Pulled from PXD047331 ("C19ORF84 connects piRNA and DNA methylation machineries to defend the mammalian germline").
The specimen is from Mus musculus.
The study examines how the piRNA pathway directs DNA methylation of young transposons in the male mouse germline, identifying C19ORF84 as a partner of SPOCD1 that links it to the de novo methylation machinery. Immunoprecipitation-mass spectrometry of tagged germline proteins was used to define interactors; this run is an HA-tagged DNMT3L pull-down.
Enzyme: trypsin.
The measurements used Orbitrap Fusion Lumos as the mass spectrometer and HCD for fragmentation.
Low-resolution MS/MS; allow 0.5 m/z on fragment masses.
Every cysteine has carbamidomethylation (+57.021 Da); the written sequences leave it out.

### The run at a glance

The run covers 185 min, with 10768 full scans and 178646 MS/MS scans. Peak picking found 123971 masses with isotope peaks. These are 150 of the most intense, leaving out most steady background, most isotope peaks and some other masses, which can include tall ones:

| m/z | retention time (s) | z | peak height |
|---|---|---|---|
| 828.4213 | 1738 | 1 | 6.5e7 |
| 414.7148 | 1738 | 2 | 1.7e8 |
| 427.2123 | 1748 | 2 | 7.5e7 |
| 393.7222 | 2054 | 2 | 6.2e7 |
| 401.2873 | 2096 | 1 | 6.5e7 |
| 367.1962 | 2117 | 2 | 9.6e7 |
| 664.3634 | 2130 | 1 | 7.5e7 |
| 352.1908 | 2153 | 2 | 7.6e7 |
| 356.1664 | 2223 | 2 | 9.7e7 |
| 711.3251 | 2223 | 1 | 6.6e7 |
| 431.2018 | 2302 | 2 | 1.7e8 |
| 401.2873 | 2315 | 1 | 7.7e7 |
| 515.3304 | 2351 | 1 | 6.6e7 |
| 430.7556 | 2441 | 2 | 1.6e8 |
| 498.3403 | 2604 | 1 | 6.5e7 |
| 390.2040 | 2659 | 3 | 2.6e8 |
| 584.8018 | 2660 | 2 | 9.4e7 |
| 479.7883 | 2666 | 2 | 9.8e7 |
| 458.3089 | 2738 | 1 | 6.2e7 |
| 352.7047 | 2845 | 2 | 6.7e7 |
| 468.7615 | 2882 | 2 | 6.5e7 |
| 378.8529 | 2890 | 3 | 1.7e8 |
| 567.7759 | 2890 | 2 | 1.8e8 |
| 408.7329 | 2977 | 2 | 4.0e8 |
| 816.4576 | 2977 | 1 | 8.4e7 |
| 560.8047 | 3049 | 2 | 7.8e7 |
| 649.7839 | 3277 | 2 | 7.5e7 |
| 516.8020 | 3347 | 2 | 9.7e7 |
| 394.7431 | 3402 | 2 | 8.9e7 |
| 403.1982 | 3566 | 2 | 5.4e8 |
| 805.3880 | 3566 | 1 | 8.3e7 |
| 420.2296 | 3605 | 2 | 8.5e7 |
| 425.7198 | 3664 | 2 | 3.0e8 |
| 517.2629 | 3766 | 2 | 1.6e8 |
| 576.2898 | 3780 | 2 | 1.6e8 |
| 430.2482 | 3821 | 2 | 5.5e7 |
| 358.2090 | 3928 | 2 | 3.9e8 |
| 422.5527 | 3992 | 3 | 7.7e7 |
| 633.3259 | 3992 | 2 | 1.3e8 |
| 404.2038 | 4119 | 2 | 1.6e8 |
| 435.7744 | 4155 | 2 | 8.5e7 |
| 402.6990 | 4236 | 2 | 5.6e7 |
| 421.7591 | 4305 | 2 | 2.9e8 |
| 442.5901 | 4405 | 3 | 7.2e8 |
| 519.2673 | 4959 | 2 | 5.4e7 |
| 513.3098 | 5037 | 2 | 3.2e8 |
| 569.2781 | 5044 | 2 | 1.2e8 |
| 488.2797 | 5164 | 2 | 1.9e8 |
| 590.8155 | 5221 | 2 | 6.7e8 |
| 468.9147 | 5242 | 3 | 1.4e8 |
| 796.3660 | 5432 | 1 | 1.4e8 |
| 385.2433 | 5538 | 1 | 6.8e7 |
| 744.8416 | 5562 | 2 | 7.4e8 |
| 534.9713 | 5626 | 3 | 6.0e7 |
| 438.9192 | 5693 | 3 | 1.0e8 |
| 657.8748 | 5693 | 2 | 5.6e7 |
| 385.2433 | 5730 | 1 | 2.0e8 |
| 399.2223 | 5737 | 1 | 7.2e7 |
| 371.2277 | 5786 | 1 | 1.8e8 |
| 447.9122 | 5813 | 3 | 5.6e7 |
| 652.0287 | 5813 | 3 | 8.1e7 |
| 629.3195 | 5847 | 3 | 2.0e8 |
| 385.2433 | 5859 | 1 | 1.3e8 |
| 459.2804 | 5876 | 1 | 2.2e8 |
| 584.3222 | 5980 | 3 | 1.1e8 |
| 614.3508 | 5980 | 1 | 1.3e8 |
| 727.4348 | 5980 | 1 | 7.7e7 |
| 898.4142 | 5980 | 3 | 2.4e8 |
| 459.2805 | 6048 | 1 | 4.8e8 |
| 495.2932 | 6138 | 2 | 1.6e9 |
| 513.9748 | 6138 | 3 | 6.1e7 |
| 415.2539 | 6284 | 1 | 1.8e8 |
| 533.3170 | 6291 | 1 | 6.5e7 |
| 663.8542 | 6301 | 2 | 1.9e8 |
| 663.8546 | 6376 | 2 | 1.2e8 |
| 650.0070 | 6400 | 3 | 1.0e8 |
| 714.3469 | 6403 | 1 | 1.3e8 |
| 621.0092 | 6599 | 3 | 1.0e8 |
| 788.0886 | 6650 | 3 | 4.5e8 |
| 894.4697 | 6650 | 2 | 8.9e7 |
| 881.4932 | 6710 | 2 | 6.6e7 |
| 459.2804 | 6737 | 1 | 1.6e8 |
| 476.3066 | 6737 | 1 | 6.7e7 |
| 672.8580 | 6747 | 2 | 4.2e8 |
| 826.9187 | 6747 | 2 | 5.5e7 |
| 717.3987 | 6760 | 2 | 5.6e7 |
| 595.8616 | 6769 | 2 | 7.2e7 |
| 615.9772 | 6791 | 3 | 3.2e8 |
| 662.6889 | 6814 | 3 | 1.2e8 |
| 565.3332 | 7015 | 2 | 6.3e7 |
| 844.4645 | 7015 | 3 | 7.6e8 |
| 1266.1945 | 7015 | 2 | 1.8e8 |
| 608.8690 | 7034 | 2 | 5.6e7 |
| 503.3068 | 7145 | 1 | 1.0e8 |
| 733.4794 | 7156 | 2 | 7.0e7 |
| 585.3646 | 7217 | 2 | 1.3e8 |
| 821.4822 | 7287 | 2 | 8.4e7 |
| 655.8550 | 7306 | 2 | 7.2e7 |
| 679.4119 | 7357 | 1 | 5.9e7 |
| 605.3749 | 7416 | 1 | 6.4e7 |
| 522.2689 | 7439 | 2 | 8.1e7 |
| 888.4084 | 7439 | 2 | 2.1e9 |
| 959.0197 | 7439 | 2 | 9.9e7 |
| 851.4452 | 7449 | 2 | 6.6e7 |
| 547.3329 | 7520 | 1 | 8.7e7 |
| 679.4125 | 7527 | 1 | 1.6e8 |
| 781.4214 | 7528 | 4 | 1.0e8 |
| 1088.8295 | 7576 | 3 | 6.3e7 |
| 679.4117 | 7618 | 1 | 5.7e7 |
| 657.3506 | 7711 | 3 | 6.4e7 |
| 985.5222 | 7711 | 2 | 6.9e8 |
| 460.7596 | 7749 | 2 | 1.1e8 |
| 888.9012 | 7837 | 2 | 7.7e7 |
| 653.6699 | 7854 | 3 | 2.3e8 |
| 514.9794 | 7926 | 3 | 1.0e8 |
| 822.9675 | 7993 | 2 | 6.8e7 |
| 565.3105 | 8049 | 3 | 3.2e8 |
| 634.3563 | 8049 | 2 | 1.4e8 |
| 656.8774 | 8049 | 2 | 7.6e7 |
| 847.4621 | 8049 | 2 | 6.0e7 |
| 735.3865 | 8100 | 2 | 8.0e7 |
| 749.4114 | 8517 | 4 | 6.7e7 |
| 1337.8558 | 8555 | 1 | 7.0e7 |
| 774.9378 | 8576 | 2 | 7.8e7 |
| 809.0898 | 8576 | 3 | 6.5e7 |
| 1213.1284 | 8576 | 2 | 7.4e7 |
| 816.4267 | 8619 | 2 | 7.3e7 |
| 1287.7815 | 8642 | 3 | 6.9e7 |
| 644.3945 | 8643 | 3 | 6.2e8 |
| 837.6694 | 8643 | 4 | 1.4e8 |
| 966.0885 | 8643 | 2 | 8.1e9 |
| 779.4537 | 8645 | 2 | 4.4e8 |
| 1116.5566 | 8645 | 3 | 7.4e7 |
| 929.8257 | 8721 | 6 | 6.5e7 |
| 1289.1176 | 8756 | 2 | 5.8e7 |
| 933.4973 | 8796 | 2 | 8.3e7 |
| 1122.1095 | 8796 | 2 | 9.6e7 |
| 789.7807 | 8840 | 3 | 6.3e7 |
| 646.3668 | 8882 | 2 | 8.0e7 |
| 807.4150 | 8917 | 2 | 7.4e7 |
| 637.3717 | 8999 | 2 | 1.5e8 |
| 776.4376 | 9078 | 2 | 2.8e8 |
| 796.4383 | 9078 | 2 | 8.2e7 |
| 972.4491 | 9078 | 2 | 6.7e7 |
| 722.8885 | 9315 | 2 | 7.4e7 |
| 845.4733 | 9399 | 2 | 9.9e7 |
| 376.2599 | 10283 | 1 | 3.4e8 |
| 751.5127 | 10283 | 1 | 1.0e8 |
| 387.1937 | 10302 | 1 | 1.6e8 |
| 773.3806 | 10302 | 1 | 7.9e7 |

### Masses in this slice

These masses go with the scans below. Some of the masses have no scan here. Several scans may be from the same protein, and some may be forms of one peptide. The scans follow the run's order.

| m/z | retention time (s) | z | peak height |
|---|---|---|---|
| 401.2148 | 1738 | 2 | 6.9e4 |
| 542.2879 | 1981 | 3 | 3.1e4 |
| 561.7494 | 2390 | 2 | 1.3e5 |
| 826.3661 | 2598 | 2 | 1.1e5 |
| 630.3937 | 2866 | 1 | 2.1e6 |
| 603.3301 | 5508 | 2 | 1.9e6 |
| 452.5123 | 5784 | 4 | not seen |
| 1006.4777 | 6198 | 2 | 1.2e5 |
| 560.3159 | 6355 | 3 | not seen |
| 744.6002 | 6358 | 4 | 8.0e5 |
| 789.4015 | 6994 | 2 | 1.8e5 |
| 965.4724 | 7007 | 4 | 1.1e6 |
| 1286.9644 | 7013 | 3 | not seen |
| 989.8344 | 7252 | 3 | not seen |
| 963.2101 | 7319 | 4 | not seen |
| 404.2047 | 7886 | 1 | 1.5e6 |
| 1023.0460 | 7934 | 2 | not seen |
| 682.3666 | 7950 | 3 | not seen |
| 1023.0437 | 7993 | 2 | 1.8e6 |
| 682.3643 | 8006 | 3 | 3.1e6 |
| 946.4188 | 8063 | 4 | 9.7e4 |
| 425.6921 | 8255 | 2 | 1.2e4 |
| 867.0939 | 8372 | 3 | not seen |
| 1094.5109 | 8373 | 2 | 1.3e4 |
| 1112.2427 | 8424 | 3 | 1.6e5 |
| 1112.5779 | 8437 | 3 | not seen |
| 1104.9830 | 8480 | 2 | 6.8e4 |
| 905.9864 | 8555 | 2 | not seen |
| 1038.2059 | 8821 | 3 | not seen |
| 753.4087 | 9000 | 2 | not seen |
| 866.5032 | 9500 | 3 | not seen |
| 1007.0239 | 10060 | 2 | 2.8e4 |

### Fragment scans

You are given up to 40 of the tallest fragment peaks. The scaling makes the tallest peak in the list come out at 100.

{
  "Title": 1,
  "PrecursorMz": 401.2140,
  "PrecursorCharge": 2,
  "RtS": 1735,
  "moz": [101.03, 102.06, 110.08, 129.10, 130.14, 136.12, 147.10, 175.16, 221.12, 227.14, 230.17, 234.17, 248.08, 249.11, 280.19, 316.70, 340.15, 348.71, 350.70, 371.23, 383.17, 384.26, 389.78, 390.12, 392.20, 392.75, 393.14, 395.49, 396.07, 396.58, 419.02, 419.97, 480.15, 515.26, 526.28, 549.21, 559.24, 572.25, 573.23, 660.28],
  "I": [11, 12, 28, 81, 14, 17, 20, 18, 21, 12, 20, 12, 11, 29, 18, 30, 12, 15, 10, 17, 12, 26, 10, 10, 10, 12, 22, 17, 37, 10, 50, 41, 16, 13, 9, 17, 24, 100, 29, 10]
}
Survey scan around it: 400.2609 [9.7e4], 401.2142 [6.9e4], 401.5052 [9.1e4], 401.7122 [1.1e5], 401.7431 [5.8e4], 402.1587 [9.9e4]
Putative peptide: TKGPAGDR
Confidence: almost certain, 98%
Labelled peaks:
ion	m/z
y6	572.25
y6 iso1	573.23
b4	384.26
b2	230.17
y1	175.16
y5	515.26
y7(2+)	350.70
precursor-H2O(2+)	392.20

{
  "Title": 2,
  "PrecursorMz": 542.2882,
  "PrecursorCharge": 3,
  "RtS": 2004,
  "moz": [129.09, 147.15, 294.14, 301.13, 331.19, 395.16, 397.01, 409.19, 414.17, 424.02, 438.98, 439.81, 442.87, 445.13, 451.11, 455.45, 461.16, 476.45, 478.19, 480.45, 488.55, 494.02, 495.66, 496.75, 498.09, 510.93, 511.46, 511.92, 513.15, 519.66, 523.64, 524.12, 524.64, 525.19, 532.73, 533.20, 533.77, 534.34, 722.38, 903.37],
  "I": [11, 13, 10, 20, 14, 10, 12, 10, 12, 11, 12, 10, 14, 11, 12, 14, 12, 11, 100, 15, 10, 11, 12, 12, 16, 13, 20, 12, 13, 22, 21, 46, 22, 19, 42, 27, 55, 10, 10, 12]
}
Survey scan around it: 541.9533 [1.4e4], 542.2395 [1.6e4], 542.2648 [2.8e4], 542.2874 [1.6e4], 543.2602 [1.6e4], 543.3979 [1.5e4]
Putative peptide: RHM(+15.99)RVHSGEKPFK
Confidence: highly likely, 90%
Labelled peaks:
ion	m/z
b8-H2O(2+)	480.45
y1	147.15
b7(2+)	461.16
y7(2+)	397.01
a1 or y1-H2O	129.09
y2 or b2	294.14

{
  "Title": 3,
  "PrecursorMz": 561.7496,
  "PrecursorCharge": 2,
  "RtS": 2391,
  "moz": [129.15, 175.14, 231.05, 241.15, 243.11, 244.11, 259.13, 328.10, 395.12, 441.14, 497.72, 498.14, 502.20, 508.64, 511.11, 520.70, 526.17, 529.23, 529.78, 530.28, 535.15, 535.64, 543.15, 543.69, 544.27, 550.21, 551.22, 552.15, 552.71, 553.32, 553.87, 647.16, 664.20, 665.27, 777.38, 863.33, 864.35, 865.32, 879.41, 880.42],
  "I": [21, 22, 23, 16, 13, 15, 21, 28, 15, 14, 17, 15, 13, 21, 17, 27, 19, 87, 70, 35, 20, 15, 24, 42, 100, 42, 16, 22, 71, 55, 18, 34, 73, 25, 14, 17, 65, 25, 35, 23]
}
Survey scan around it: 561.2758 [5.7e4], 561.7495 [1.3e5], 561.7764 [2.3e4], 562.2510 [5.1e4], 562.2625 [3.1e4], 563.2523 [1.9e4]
Putative peptide: EESLNSNDSK
Confidence: almost certain, 99%
Labelled peaks:
ion	m/z
y6	664.20
precursor-H2O(2+)	552.71
y8	864.35
y5	550.21
b3-H2O	328.10
y8 iso1	865.32
y6 iso1	665.27
a2	231.05
b2	259.13
y1-H2O	129.15
y5 iso1	551.22
b2-H2O	241.15
b4-H2O	441.14
y7	777.38

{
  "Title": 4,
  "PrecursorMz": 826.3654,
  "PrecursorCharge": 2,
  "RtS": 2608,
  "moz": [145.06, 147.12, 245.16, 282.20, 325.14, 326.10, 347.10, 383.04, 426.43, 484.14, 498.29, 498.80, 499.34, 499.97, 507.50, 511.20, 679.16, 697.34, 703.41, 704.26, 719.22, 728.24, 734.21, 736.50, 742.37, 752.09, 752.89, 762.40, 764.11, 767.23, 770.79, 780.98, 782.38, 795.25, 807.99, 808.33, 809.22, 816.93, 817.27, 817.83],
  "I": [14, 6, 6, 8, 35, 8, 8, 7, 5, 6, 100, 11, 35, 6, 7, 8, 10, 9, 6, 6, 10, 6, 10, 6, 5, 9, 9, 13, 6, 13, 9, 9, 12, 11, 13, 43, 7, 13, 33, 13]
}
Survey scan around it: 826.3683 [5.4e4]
Putative peptide: none found

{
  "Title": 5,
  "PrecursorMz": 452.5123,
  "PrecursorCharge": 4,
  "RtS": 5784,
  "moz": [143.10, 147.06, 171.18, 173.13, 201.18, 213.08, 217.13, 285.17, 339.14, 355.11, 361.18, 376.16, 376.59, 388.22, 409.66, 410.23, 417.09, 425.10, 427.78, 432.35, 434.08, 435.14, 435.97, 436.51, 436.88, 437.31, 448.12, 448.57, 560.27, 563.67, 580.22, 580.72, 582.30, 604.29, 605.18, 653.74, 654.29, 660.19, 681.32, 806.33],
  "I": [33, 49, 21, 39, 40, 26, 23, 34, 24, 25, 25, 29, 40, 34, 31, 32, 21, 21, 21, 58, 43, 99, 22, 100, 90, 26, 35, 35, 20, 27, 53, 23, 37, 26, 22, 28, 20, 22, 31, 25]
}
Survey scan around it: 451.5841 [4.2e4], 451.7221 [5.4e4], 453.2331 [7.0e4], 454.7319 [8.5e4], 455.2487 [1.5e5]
Putative peptide: RQPEAVHLLDM(+15.99)ILKK
Confidence: almost certain, 99%
Labelled peaks:
ion	m/z
b11(3+)	436.51
b10(2+)	580.22
y1	147.06
b5	582.30
precursor-H2O(4+)	448.12
y3	388.22
b2	285.17
b2(2+)	143.10
b7(2+)	409.66
b6	681.32
y9(3+)	376.16
b11(2+)	653.74
y9(2+)	563.67
y10-H2O(2+)	604.29

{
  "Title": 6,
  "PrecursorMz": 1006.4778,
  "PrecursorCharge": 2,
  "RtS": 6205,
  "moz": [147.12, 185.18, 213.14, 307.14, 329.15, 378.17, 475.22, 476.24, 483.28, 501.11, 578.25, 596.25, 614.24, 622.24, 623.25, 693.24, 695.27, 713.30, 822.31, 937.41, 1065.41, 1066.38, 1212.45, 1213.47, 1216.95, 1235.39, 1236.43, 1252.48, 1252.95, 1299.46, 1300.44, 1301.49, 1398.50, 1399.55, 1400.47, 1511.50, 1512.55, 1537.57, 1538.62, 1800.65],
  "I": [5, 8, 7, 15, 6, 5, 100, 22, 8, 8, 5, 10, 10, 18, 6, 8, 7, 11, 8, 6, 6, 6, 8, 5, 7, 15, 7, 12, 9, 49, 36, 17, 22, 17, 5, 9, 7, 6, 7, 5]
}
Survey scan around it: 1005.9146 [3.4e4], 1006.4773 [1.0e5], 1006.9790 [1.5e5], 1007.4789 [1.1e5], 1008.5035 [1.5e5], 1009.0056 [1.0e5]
Putative peptide: VLGSGSLVSM(+15.99)QDEAFPACK
Confidence: almost certain, 99%
Labelled peaks:
ion	m/z
y4	475.22
y11	1299.46
y11 iso1	1300.44
y12	1398.50
y4 iso1	476.24
y5	622.24
y12 iso1	1399.55
y2	307.14
b8	713.30
b7	614.24
b7-H2O	596.25
y13	1511.50
y10	1212.45
y7	822.31
b6-H2O	483.28
b6	501.11
a2	185.18
y6	693.24
b2	213.14
y13 iso1	1512.55
b8-H2O	695.27
a4	329.15
y9	1065.41
b15	1537.57
y8	937.41
y5 iso1	623.25
y1	147.12
y10 iso1	1213.47
y3	378.17

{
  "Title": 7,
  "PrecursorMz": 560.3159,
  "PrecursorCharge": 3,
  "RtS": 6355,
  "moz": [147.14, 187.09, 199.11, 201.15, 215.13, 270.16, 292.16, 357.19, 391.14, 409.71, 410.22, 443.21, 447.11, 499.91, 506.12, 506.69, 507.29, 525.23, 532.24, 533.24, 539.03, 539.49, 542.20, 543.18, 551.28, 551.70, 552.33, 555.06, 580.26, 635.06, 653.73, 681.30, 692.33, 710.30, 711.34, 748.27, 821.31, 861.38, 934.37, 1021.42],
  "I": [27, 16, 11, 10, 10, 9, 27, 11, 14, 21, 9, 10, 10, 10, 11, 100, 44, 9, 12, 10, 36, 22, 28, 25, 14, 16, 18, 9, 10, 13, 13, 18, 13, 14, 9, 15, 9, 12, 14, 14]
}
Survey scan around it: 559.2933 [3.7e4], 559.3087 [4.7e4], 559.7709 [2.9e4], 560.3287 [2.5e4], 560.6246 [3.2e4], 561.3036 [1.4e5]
Compared with scan 5, the neutral mass is about 128.09 Da lighter. The peaks in common include that scan's b6, b7(2+), b10(2+), b11(2+) and y1. Shifted by that mass, divided by the ion's charge: that scan's y9(2+) to 499.91 (y8(2+) here).
Putative peptide: RQPEAVHLLDM(+15.99)ILK
Confidence: almost certain, 99%
Labelled peaks:
ion	m/z
y1	147.14
b7(2+)	409.71
b6	681.30
y3(2+)	187.09
y6	748.27
b12(2+)	710.30
b11(2+)	653.73
y7	861.38
y8(2+)	499.91
b10(2+)	580.26

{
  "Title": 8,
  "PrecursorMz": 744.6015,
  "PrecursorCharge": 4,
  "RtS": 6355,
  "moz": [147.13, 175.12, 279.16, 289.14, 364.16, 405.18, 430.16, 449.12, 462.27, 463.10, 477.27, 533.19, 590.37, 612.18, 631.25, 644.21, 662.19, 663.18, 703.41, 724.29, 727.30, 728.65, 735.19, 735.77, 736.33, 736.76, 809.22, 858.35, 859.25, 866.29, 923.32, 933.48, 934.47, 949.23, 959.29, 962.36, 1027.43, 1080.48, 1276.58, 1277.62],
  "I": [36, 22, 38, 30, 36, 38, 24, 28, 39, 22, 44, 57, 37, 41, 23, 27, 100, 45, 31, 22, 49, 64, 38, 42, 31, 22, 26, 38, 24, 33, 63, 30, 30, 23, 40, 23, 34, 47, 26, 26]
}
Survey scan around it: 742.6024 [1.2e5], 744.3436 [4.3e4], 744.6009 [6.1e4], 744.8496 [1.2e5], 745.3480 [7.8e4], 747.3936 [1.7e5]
Putative peptide: LLHLLLDDM(+15.99)PVKPYSDGEGGM(+15.99)EDENR
Confidence: almost certain, 99%
Labelled peaks:
ion	m/z
y5	662.19
y8	923.32
y4	533.19
b9	1080.48
y5 iso1	663.18
b4	477.27
y8(2+)	462.27
y6(2+)	405.18
b5	590.37
b3	364.16
b18(2+)	1027.43
y7	866.29
b6	703.41
b16(2+) or b25(3+)	934.47
y2	289.14
b8	933.48
y5-H2O	644.21
y6	809.22
b11 iso1	1277.62
b11	1276.58
b17(2+)	962.36
y1	175.12

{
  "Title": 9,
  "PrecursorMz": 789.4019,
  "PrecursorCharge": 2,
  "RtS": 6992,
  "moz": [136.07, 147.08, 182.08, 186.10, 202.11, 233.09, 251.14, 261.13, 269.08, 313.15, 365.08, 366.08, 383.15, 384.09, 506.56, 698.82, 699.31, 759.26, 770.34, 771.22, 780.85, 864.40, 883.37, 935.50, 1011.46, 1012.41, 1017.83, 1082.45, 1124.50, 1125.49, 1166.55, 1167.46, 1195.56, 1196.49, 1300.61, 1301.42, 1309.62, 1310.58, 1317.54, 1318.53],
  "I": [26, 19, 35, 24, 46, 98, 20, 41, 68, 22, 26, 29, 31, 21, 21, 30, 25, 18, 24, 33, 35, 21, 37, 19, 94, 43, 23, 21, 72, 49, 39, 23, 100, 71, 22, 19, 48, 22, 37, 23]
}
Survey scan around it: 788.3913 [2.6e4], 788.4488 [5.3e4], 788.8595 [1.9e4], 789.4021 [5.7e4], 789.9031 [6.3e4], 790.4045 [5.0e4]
Putative peptide: LFGSVEHLQLANSY
Confidence: almost certain, 99%
Labelled peaks:
ion	m/z
b11	1195.56
a2	233.09
b9	1011.46
b10	1124.50
b11 iso1	1196.49
y2	269.08
b10 iso1	1125.49
b12	1309.62
b9 iso1	1012.41
b2	261.13
y12	1317.54
b8	883.37
y1	182.08
y3	383.15
b13(2+)	698.82
y3-NH3	366.08
immonium Y	136.07
y3-H2O	365.08
b7	770.34
y12 iso1	1318.53
y12-NH3	1300.61
b12 iso1	1310.58
y2-H2O	251.14
y12-NH3 iso1	1301.42

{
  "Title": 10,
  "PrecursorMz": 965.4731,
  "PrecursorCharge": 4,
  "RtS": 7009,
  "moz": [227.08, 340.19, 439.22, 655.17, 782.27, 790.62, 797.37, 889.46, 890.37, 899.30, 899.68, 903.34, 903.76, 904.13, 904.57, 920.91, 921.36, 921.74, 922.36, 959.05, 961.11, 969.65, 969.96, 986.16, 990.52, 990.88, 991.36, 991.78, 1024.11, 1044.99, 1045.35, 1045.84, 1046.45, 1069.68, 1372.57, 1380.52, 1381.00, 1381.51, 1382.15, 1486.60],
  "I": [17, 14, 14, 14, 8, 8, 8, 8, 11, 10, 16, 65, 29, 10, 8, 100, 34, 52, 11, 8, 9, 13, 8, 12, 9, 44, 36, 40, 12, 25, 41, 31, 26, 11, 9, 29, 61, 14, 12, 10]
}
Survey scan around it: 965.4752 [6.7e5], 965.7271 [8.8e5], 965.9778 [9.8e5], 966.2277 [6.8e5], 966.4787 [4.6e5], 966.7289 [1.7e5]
Putative peptide: DTPELVAYPLPQASSSYM(+15.99)HGGSPSGSVVM(+15.99)VSGLHQLK
Confidence: about even, 60%
Labelled peaks:
ion	m/z
y27(3+)	920.91
y27(2+)	1381.00
y29(3+)	990.88
y30(3+)	1045.35
b6	655.17
precursor-H2O(4+)	961.11
b8	889.46
y7	782.27

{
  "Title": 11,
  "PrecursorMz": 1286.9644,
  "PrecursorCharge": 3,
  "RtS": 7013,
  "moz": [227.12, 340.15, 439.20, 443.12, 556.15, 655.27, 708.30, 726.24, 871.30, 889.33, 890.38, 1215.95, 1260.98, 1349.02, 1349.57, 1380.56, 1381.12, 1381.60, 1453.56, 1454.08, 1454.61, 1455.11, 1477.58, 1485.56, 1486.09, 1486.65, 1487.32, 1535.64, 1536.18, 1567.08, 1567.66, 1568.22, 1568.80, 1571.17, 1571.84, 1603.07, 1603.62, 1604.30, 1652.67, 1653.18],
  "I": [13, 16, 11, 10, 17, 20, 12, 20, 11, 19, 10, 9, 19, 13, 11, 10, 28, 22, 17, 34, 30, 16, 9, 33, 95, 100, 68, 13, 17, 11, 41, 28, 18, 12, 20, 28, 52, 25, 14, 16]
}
Putative peptide: DTPELVAYPLPQASSSYM(+15.99)HGGSPSGSVVM(+15.99)VSGLHQLK
Confidence: about even, 60%
Labelled peaks:
ion	m/z
y29(2+)	1486.09
y30(2+)	1567.66
a14	1454.61
y27(2+)	1381.12
y31(2+)	1603.07
b7	726.24
b6	655.27
b8	889.33
b5	556.15
y32(2+)	1652.67
b7-H2O	708.30
b8-H2O	871.30
b8 iso1	890.38
b4	443.12

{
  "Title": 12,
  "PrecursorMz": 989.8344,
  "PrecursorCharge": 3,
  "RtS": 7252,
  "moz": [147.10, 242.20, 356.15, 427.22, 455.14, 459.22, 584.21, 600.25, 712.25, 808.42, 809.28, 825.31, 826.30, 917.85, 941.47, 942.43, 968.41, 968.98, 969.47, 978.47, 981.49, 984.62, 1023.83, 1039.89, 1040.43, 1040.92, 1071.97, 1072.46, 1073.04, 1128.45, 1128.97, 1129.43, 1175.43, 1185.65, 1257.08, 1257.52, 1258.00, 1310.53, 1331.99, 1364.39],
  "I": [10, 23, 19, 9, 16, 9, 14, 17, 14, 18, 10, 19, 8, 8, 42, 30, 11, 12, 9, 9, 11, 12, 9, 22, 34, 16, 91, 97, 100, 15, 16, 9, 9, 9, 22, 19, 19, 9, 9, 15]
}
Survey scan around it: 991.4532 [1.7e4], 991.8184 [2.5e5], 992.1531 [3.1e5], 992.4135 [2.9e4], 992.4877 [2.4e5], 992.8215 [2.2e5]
Putative peptide: LQNVEQLPPDEIKELCQSVM(+15.99)PAGIDK
Confidence: highly likely, 90%
Labelled peaks:
ion	m/z
y19(2+)	1072.46
b2	242.20
y22(2+)	1257.08
b7	825.31
b3	356.15
b14-H2O(2+) or b7-NH3	808.42
y6	600.25
y20(2+)	1128.97
b4	455.14
b5	584.21
b6	712.25
y1	147.10
b20-H2O(2+)	1175.43
y18(2+)	1023.83
a4	427.22
y16(2+)	917.85
b7 iso1	826.30

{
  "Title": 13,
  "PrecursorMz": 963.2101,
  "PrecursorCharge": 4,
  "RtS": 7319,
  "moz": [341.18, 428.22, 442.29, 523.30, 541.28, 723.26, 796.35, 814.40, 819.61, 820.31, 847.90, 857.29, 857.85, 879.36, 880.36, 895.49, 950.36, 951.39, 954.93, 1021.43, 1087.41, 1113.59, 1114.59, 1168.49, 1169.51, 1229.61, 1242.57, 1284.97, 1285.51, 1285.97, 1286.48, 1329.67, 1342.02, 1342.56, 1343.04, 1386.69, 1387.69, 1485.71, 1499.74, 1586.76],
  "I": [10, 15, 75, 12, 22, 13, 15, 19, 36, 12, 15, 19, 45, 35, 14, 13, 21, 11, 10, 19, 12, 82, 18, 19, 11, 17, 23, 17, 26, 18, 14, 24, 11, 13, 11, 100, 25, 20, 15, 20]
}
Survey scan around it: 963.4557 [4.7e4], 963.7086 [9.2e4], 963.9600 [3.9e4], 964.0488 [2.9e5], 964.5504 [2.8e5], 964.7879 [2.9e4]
Putative peptide: SPNCQGLM(+15.99)HLQGKPVCSFDPEGLIFAAGVNSEM(+15.99)VK
Confidence: about even, 60%
Labelled peaks:
ion	m/z
b22(3+)	819.61
y8	879.36
b23(2+)	1285.51
y9	950.36
y11	1168.49
y10	1021.43
y8 iso1	880.36
y6	723.26
b19(2+)	1087.41
y9 iso1	951.39
y11 iso1	1169.51
b24(2+)	1342.02

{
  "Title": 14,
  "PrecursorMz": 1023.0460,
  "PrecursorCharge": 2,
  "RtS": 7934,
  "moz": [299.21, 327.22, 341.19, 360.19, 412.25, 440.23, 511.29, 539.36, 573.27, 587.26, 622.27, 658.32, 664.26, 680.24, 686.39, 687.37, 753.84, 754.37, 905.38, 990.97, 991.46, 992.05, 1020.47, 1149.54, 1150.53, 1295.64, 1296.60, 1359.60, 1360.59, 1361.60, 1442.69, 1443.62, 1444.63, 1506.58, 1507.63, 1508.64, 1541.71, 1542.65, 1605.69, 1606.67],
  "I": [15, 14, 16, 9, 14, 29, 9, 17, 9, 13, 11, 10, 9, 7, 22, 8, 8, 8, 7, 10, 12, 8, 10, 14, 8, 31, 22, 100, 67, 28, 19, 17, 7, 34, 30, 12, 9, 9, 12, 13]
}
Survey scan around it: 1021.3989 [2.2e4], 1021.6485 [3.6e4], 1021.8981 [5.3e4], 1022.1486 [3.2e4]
Putative peptide: VGGILVM(+15.99)PIEDQLTQIM(+15.99)R
Confidence: highly likely, 90%
Labelled peaks:
ion	m/z
y11	1359.60
y11 iso1	1360.59
y12	1506.58
y12 iso1	1507.63
b5	440.23
b7	686.39
b6	539.36
a4	299.21
y9	1149.54
b4	327.22
a5	412.25
y13 iso1	1606.67
y13	1605.69
a7	658.32
y8	1020.47
a6	511.29
y5	664.26
y9 iso1	1150.53
y12(2+)	753.84
b7 iso1	687.37
y7	905.38
y11(2+)	680.24

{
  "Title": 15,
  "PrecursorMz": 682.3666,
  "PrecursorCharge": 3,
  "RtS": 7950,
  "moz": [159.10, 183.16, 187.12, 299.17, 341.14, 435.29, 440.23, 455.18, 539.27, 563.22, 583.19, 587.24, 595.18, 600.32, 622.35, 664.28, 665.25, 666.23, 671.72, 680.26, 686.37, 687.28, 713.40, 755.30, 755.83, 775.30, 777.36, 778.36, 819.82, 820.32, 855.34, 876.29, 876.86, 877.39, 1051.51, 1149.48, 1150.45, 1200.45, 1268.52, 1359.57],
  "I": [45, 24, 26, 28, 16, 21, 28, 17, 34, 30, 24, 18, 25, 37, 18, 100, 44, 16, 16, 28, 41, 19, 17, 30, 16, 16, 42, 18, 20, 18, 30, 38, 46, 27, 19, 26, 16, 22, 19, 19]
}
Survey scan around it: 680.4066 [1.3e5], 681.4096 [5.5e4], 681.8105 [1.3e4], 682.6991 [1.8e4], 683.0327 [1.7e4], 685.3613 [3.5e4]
Same neutral mass as scan 14, at another charge and at about the same time. The peaks in common include that scan's b5, b6, b7, y5, y9, y11 and y11(2+).
Putative peptide: VGGILVM(+15.99)PIEDQLTQIM(+15.99)R
Confidence: highly likely, 90%
Labelled peaks:
ion	m/z
y5	664.28
y5 iso1	665.25
y6	777.36
b7	686.37
b6	539.27
y4	563.22
a8	755.30
a4	299.17
y11(2+)	680.26
b5	440.23
y9	1149.48
y3	435.29
b12	1268.52
y11	1359.57
b7 iso1	687.28
y6 iso1	778.36
y9 iso1	1150.45

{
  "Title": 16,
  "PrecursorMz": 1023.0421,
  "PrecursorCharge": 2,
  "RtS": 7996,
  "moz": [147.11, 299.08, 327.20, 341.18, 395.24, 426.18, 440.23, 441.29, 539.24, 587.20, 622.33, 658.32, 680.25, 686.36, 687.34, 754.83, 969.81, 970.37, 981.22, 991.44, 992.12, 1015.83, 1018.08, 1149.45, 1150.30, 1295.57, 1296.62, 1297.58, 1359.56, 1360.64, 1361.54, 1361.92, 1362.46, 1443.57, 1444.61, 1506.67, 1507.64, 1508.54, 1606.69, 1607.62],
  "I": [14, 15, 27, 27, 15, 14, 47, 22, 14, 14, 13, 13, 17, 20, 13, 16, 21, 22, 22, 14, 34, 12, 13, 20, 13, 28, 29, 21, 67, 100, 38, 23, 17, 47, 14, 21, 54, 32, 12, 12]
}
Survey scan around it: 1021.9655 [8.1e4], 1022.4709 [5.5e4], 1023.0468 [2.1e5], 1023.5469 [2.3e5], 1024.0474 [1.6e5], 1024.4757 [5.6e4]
The same precursor as scan 14. Recurring here: scan 14's b4, b5, b6, b7, y9, y11, y11(2+) and y12.
Putative peptide: VGGILVM(+15.99)PIEDQLTQIM(+15.99)R
Confidence: highly likely, 90%
Labelled peaks:
ion	m/z
y11	1359.56
b5	440.23
b4	327.20
y12	1506.67
b7	686.36
y9	1149.45
y11(2+)	680.25
a4	299.08
b6	539.24
a7	658.32
y9 iso1	1150.30

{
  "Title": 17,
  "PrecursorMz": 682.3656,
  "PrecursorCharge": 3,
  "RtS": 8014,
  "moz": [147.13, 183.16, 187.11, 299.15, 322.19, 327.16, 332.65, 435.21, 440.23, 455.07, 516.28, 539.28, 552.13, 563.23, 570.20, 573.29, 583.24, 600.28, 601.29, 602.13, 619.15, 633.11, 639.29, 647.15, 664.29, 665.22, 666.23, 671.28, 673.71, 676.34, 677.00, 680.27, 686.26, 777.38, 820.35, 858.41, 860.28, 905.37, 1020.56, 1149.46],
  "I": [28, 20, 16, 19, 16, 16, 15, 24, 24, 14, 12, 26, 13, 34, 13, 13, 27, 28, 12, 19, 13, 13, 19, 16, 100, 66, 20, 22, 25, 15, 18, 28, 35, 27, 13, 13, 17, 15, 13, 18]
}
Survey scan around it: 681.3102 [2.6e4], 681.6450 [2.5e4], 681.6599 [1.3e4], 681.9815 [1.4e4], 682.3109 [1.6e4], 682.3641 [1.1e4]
The same neutral mass as scan 14, in a different charge state. Shared peaks include that scan's b5, b6, b7, y5, y7, y8, y9 and y11(2+).
Putative peptide: VGGILVM(+15.99)PIEDQLTQIM(+15.99)R
Confidence: almost certain, 99%
Labelled peaks:
ion	m/z
y5	664.29
b7	686.26
y4	563.23
y11(2+)	680.27
y6	777.38
b6	539.28
y3	435.21
b5	440.23
y11-H2O(2+)	671.28
a4	299.15
y9	1149.46
y14(2+)	860.28
b4	327.16
y2	322.19
y5(2+)	332.65
y7	905.37
precursor-H2O(3+)	676.34
y8	1020.56

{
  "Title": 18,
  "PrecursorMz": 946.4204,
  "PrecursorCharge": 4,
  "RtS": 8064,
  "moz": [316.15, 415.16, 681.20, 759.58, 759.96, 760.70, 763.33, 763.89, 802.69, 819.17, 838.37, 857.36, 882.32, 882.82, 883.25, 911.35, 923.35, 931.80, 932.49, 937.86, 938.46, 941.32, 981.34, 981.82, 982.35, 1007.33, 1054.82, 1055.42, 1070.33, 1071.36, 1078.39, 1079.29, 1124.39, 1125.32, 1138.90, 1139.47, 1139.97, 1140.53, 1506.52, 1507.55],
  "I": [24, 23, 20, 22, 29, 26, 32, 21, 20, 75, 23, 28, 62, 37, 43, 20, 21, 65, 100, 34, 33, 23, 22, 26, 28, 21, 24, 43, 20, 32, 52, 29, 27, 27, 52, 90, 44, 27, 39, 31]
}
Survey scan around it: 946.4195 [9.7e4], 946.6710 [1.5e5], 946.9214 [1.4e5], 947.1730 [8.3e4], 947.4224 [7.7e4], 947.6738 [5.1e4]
Putative peptide: NSDSFDKFEFCEPAFVVGNCLQIASDSHQYDR
Confidence: highly likely, 90%
Labelled peaks:
ion	m/z
y20(2+)	1139.47
y16(2+)	931.80
y15(2+)	882.32
y9	1078.39
y18(2+)	1055.42
b12	1506.52
b12 iso1	1507.55
y9 iso1	1079.29
y20(3+)	759.96
y17(2+)	981.82
b8	941.32
y8	1007.33
b9	1070.33
b15(2+)	911.35
b13(2+) or y21(3+)	802.69

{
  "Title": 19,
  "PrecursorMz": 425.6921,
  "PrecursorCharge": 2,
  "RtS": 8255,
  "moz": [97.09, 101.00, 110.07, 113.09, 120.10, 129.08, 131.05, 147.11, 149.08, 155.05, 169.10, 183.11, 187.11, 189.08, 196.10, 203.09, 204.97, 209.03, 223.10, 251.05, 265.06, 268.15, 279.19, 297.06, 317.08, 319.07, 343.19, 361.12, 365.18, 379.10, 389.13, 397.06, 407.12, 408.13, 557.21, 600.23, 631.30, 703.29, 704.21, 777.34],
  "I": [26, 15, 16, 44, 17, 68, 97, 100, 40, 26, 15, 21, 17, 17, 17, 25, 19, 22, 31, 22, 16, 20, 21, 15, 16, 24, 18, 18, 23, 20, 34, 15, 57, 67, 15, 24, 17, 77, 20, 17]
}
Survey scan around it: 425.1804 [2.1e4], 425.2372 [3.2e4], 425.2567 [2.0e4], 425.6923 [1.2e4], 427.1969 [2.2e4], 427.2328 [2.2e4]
Putative peptide: no reliable match

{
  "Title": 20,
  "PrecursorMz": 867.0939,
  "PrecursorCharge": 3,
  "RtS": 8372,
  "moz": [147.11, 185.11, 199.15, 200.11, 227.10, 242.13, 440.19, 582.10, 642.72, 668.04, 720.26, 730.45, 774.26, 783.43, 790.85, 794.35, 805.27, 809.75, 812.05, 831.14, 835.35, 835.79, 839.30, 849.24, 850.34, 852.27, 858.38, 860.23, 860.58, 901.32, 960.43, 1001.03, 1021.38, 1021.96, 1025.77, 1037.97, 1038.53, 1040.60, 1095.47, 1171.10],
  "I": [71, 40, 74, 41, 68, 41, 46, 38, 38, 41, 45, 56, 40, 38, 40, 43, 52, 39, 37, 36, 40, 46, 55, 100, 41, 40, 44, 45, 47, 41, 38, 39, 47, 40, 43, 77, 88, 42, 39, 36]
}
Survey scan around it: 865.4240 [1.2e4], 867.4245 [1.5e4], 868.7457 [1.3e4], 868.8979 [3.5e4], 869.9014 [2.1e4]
Putative peptide: ALVAPASALAPGGNSGNSM(+15.99)YDFFLGR
Confidence: about even, 45%
Labelled peaks:
ion	m/z
b9	794.35
b16(2+)	668.04
y14(2+)	790.85
b2	185.11
y18(2+)	960.43

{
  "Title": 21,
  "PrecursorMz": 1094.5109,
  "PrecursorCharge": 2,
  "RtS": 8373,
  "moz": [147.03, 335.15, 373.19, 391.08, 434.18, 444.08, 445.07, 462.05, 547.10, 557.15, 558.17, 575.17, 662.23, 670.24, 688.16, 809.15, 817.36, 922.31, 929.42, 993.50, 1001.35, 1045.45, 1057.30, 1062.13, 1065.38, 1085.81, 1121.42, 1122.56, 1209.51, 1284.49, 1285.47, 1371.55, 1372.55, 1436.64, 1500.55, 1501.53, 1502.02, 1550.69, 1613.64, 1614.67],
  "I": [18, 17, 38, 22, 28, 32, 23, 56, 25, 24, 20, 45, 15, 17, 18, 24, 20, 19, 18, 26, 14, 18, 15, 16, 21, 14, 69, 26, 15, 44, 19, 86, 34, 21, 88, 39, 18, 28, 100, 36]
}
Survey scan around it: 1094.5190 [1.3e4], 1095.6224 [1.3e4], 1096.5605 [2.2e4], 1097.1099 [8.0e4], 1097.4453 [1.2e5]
Putative peptide: ENM(+15.99)AIIESYGAALM(+15.99)EVVCR
Confidence: almost certain, 99%
Labelled peaks:
ion	m/z
y14	1613.64
y13	1500.55
y12	1371.55
y10	1121.42
b4	462.05
b5	575.17
y11	1284.49
y13 iso1	1501.53
y14 iso1	1614.67
y12 iso1	1372.55
b4-H2O	444.08
y3	434.18
y8	993.50
y10 iso1	1122.56
a5	547.10
b5-H2O	557.15
y6	809.15
b3	391.08
b7	817.36
y11 iso1	1285.47
y7	922.31
b6	688.16
y2	335.15
b6-H2O	670.24
y5	662.23

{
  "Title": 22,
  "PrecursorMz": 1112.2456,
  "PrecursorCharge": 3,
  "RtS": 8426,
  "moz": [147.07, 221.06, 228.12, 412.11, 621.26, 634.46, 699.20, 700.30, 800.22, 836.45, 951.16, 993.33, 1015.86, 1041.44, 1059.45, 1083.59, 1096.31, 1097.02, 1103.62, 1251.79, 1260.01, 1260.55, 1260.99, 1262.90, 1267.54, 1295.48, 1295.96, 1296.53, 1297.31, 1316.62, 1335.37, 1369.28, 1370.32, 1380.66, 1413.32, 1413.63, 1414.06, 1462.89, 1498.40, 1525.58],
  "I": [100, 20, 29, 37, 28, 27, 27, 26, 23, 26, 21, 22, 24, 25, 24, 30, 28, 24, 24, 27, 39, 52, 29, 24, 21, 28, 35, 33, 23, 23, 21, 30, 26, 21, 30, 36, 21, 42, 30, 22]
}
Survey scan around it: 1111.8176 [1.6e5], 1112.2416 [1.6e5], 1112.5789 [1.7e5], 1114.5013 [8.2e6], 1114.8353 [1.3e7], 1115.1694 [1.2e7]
Putative peptide: NILAVSFAPLVQPSKNDN(+0.98)GTPDSVGLPPCAVR
Confidence: less likely, 30%
Lower-ranked matches: NILAVSFAPLVQPSKN(+0.98)DNGTPDSVGLPPCAVR (less likely, 5%)
Localization is not certain.
Labelled peaks under the best match:
ion	m/z
y24(2+)	1260.55
b4	412.11
y25(2+)	1295.96
y26(2+)	1369.28
b2	228.12
y12(2+)	634.46
y6	699.20
y20(2+)	1041.44
y12	1267.54

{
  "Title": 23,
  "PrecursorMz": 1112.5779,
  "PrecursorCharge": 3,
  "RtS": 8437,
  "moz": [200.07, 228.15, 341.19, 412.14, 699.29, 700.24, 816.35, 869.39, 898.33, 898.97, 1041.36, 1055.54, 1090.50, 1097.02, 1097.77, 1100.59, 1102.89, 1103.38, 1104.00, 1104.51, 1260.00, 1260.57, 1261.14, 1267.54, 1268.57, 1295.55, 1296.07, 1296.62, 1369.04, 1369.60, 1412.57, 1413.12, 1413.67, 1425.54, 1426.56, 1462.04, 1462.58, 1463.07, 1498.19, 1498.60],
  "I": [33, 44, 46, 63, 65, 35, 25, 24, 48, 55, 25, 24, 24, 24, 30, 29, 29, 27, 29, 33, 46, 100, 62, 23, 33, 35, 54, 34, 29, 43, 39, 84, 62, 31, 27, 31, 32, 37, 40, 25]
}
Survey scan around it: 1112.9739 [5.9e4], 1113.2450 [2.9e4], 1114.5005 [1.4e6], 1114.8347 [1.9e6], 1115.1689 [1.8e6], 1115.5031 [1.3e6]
Putative peptide: NILAVSFAPLVQPSKNDN(+0.98)GTPDSVGLPPCAVR selected as M+1
Confidence: more likely than not, 65%
Lower-ranked matches: NILAVSFAPLVQPSKN(+0.98)DNGTPDSVGLPPCAVR selected as M+1 (less likely, 20%)
Labelled peaks under the best match:
ion	m/z
y24(2+)	1260.57
y27(2+)	1413.12
y6	699.29
b4	412.14
y25(2+)	1296.07
b17(2+)	898.33
b3	341.19
b2	228.15
y26(2+)	1369.60
y29(2+)	1498.19
y6 iso1	700.24
a2	200.07
y28(2+)	1462.58
y14	1425.54
y14 iso1	1426.56
b8	816.35
y20(2+)	1041.36
y10	1055.54
y21-NH3(2+) or y21-H2O(2+)	1097.02
y8	869.39
y12	1267.54

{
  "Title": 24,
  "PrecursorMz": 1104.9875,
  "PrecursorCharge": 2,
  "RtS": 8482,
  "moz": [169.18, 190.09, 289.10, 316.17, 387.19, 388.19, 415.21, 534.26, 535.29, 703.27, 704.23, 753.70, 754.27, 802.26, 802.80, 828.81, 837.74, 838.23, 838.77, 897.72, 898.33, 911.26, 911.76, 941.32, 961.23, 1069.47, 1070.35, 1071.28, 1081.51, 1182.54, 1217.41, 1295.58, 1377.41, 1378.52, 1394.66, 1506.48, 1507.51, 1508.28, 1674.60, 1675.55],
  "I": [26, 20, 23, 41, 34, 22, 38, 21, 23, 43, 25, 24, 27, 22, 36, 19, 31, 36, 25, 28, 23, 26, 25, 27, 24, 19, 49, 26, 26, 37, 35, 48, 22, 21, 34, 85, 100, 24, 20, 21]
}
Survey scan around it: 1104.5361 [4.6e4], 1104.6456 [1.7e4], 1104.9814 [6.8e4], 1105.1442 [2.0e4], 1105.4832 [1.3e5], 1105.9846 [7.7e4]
Against scan 18, this peptide measures about 1573.69 Da lighter. Shared peaks include that scan's b8, b9, b12 and b15(2+).
Putative peptide: NSDSFDKFEFCEPAFVVGN
Confidence: highly likely, 90%
Labelled peaks:
ion	m/z
b12	1506.48
b9	1070.35
y7	703.27
b14(2+)	838.23
b10	1217.41
b8	941.32
b9 iso1	1071.28
b15(2+)	911.26
y7 iso1	704.23
b12(2+)	753.70
y5	535.29
y3	289.10
b13(2+)	802.26
b11	1377.41
b11 iso1	1378.52
b14 iso1	1675.55
b14	1674.60
y2	190.09

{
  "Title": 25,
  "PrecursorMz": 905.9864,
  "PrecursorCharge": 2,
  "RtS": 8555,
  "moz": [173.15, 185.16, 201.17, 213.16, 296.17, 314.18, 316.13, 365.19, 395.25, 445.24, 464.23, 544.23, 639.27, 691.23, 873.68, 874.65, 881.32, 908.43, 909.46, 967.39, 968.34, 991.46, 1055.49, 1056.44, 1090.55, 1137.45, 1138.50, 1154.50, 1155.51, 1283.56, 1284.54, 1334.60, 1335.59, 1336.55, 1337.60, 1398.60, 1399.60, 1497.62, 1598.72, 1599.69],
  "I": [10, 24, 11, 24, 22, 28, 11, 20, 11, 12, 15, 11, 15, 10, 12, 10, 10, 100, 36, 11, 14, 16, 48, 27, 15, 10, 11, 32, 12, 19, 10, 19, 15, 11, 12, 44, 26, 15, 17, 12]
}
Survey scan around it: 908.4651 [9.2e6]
Putative peptide: LVTVDEVM(+15.99)PSFLVAFK
Confidence: almost certain, 99%
Labelled peaks:
ion	m/z
y8	908.43
y9	1055.49
y12	1398.60
y8 iso1	909.46
y10	1154.50
b3	314.18
y9 iso1	1056.44
y12 iso1	1399.60
a2	185.16
b2	213.16
b3-H2O	296.17
y3	365.19
y11	1283.56
y14	1598.72
b6-H2O	639.27
y13	1497.62
y4	464.23
y14 iso1	1599.69
y10 iso1	1155.51
b4-H2O	395.25
y10-NH3	1137.45
y11 iso1	1284.54

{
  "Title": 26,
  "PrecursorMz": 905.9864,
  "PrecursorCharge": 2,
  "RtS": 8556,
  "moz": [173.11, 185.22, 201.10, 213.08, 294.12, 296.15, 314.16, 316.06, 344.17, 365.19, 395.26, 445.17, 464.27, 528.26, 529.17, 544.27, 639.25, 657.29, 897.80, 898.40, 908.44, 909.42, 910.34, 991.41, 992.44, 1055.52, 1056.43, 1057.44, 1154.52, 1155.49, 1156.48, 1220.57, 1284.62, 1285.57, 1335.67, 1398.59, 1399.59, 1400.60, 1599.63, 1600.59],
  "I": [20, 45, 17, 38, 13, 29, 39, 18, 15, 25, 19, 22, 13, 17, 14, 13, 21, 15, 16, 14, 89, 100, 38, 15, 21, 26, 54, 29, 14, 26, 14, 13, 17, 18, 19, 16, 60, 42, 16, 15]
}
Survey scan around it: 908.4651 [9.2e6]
The same precursor as scan 25 and at about the same time. Shared peaks include that scan's b2, b3, y3, y4, y8, y9, y10 and y12.
Putative peptide: LVTVDEVM(+15.99)PSFLVAFK
Confidence: almost certain, 99%
Labelled peaks:
ion	m/z
y8	908.44
a2	185.22
b3	314.16
b2	213.08
b3-H2O	296.15
y9	1055.52
y3	365.19
b6-H2O	639.25
b4-H2O	395.26
b5	528.26
y12	1398.59
b6	657.29
y10	1154.52
y2	294.12
y4	464.27

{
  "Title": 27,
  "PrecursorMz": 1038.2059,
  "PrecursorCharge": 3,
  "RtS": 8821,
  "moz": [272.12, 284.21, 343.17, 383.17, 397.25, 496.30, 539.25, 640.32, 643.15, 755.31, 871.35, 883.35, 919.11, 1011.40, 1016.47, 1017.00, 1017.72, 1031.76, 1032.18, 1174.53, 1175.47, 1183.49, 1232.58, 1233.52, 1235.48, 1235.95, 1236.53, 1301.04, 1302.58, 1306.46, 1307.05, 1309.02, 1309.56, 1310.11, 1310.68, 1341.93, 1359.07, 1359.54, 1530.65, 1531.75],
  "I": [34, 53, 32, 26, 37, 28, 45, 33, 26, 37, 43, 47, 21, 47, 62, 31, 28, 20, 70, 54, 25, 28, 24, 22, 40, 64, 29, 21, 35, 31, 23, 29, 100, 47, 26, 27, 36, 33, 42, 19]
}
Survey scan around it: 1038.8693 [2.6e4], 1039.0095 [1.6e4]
Putative peptide: LGLLVFPYLHQDWEVQYQQDTPVAPR
Confidence: almost certain, 99%
Labelled peaks:
ion	m/z
y21(2+)	1309.56
precursor-H2O(3+)	1032.18
y20(2+)	1235.95
b9	1016.47
y10	1174.53
b3	284.21
y9	1011.40
y8	883.35
y5	539.25
y13	1530.65
y7	755.31
b4	397.25
y22(2+)	1359.07
y11	1302.58
y2	272.12
y6	640.32
y3	343.17
b5	496.30
y10 iso1	1175.47
y13 iso1	1531.75

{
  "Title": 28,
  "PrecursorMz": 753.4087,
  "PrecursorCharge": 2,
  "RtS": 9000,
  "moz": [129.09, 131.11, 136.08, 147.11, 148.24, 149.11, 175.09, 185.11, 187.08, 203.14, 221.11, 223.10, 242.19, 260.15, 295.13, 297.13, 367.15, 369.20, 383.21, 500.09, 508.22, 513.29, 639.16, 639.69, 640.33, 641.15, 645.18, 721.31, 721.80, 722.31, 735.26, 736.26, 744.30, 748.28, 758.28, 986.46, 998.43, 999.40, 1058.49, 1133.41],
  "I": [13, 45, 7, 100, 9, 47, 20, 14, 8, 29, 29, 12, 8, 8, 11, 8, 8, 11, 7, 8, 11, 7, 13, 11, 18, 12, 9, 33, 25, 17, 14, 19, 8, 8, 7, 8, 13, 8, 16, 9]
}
Against scan 7, the neutral mass is about 173.12 Da lighter. Recurring here: that scan's y1 and y6. Moved by the same mass: scan 7's b6 to 508.22 (b5 here).
Putative peptide: (-17.03)-QPEAVHLLDM(+15.99)ILK
Confidence: almost certain, 99%
Labelled peaks:
ion	m/z
y1	147.11
y11-H2O(2+)	640.33
y1-H2O	129.09
y8	998.43
b5	508.22
b10	1133.41
b6	645.18
y6	748.28
precursor-H2O(2+)	744.30
y2	260.15
b9	986.46
y2-H2O	242.19
y8 iso1	999.40
b7	758.28

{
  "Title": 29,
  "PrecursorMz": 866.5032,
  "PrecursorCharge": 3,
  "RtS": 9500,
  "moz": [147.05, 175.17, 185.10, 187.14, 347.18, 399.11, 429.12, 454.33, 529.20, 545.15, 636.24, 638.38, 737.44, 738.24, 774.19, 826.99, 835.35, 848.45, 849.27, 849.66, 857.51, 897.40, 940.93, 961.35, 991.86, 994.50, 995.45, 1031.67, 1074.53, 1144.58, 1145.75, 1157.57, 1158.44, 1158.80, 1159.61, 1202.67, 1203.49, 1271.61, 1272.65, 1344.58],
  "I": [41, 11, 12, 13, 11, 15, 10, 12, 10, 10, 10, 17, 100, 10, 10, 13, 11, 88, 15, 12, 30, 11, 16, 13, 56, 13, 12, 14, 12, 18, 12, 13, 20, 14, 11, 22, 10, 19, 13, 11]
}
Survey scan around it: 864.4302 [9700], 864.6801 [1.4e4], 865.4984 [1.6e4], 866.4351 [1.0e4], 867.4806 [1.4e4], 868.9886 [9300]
Putative peptide: LGGECVTGPVGLLSILSPHPLVLIR
Confidence: highly likely, 90%
Labelled peaks:
ion	m/z
y19(2+)	991.86
y10	1144.58
y18(2+)	940.93
y9	1031.67
y10 iso1	1145.75
y1	175.17
b8	774.19

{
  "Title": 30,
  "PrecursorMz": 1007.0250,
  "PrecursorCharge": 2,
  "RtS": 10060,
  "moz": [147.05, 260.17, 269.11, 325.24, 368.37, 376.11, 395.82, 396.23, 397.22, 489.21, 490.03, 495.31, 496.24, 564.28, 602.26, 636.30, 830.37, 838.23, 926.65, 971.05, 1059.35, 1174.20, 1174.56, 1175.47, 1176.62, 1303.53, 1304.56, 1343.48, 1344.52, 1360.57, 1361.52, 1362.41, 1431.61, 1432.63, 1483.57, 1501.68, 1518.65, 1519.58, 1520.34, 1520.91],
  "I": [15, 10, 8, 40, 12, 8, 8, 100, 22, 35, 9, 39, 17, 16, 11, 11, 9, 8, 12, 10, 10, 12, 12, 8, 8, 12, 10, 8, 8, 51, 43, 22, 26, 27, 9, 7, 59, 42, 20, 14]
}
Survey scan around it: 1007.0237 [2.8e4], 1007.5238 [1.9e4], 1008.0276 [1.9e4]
Putative peptide: (+210.20)-GGAVSAGEDNDDLIDNLK
Confidence: highly likely, 85%
Labelled peaks:
ion	m/z
b3	396.23
y14	1518.65
y12	1360.57
y12 iso1	1361.52
y14 iso1	1519.58
b2	325.24
b4	495.31
y4	489.21
y13 iso1	1432.63
y13	1431.61
b3 iso1	397.22
b4 iso1	496.24
b5-H2O	564.28
y1	147.05
y11	1303.53
y10	1174.56
a3	368.37
y5	602.26
b6-NH3	636.30
y2	260.17
y11 iso1	1304.56
y9	1059.35
y4 iso1	490.03
y7	830.37
y10 iso1	1175.47
y12-NH3 iso1	1344.52
y12-NH3	1343.48
y14-NH3	1501.68

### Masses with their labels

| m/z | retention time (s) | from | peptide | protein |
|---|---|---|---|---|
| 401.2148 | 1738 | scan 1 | TKGPAGDR | Map1s |
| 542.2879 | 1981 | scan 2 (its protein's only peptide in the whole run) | RHM(+15.99)RVHSGEKPFK | Zfp64 (rests on one peptide) |
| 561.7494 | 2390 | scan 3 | EESLNSNDSK | Nemf |
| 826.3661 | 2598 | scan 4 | unlabelled | - |
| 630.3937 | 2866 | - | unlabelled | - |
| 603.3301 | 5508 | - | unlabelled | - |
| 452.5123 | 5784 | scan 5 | RQPEAVHLLDM(+15.99)ILKK | Nup205 |
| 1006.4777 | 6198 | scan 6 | VLGSGSLVSM(+15.99)QDEAFPACK | Map1s |
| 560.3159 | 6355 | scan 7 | RQPEAVHLLDM(+15.99)ILK | Nup205 |
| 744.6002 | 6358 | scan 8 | LLHLLLDDM(+15.99)PVKPYSDGEGGM(+15.99)EDENR | Nup205 |
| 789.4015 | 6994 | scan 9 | LFGSVEHLQLANSY | Lmf2 |
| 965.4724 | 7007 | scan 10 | DTPELVAYPLPQASSSYM(+15.99)HGGSPSGSVVM(+15.99)VSGLHQLK (uncertain) | Hnrnpll, if the peptide is right |
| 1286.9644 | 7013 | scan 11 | DTPELVAYPLPQASSSYM(+15.99)HGGSPSGSVVM(+15.99)VSGLHQLK (uncertain) | Hnrnpll, if the peptide is right |
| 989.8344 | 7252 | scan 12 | LQNVEQLPPDEIKELCQSVM(+15.99)PAGIDK | Nup205 |
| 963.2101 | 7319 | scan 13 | SPNCQGLM(+15.99)HLQGKPVCSFDPEGLIFAAGVNSEM(+15.99)VK (uncertain) | Wdr82, if the peptide is right |
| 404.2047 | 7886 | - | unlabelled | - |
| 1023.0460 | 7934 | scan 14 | VGGILVM(+15.99)PIEDQLTQIM(+15.99)R | Pcmtd1 |
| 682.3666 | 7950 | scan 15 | VGGILVM(+15.99)PIEDQLTQIM(+15.99)R | Pcmtd1 |
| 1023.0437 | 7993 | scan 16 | VGGILVM(+15.99)PIEDQLTQIM(+15.99)R | Pcmtd1 |
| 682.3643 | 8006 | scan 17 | VGGILVM(+15.99)PIEDQLTQIM(+15.99)R | Pcmtd1 |
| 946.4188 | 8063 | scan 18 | NSDSFDKFEFCEPAFVVGNCLQIASDSHQYDR | Pcmtd1 |
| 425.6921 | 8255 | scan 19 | unlabelled | - |
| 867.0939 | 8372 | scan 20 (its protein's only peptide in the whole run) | ALVAPASALAPGGNSGNSM(+15.99)YDFFLGR (only a guess) | Tm7sf2, if the peptide is right (rests on one peptide) |
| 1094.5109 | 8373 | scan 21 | ENM(+15.99)AIIESYGAALM(+15.99)EVVCR | Nup205 |
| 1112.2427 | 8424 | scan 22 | NILAVSFAPLVQPSKNDN(+0.98)GTPDSVGLPPCAVR (only a guess) | Pcmtd1, if the peptide is right |
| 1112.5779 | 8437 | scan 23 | NILAVSFAPLVQPSKNDN(+0.98)GTPDSVGLPPCAVR selected as M+1 (uncertain) | Pcmtd1 |
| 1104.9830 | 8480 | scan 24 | NSDSFDKFEFCEPAFVVGN | Pcmtd1 |
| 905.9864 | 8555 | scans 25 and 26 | LVTVDEVM(+15.99)PSFLVAFK | Lipt2 |
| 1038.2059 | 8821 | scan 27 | LGLLVFPYLHQDWEVQYQQDTPVAPR | Yif1b |
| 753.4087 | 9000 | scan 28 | (-17.03)-QPEAVHLLDM(+15.99)ILK | Nup205 |
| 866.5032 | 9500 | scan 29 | LGGECVTGPVGLLSILSPHPLVLIR | Sqle |
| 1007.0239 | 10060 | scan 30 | (+210.20)-GGAVSAGEDNDDLIDNLK | Pcmtd1 |

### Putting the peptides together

- Scans 1 and 6: 2 peptides of Microtubule-associated protein 1S (Map1s, Q8C052). These scans cover residues 800-807 and 952-970 of its 973 residues.
- Scans 5, 7, 8, 12, 21 and 28: 6 peptides of MKIAA0225 protein (Nup205, Q6ZQG1). These scans cover residues 90-104, 1198-1223, 1524-1542 and 1900-1925 of its 2067 residues.
- Scans 14, 15, 16, 17, 18, 23, 24 and 30: 5 peptides of Protein-L-isoaspartate O-methyltransferase domain-containing protein 1 (Pcmtd1, P59913). These scans cover residues 2-19, 131-162, 183-200 and 210-241 of its 357 residues. Scan 22 may belong here too.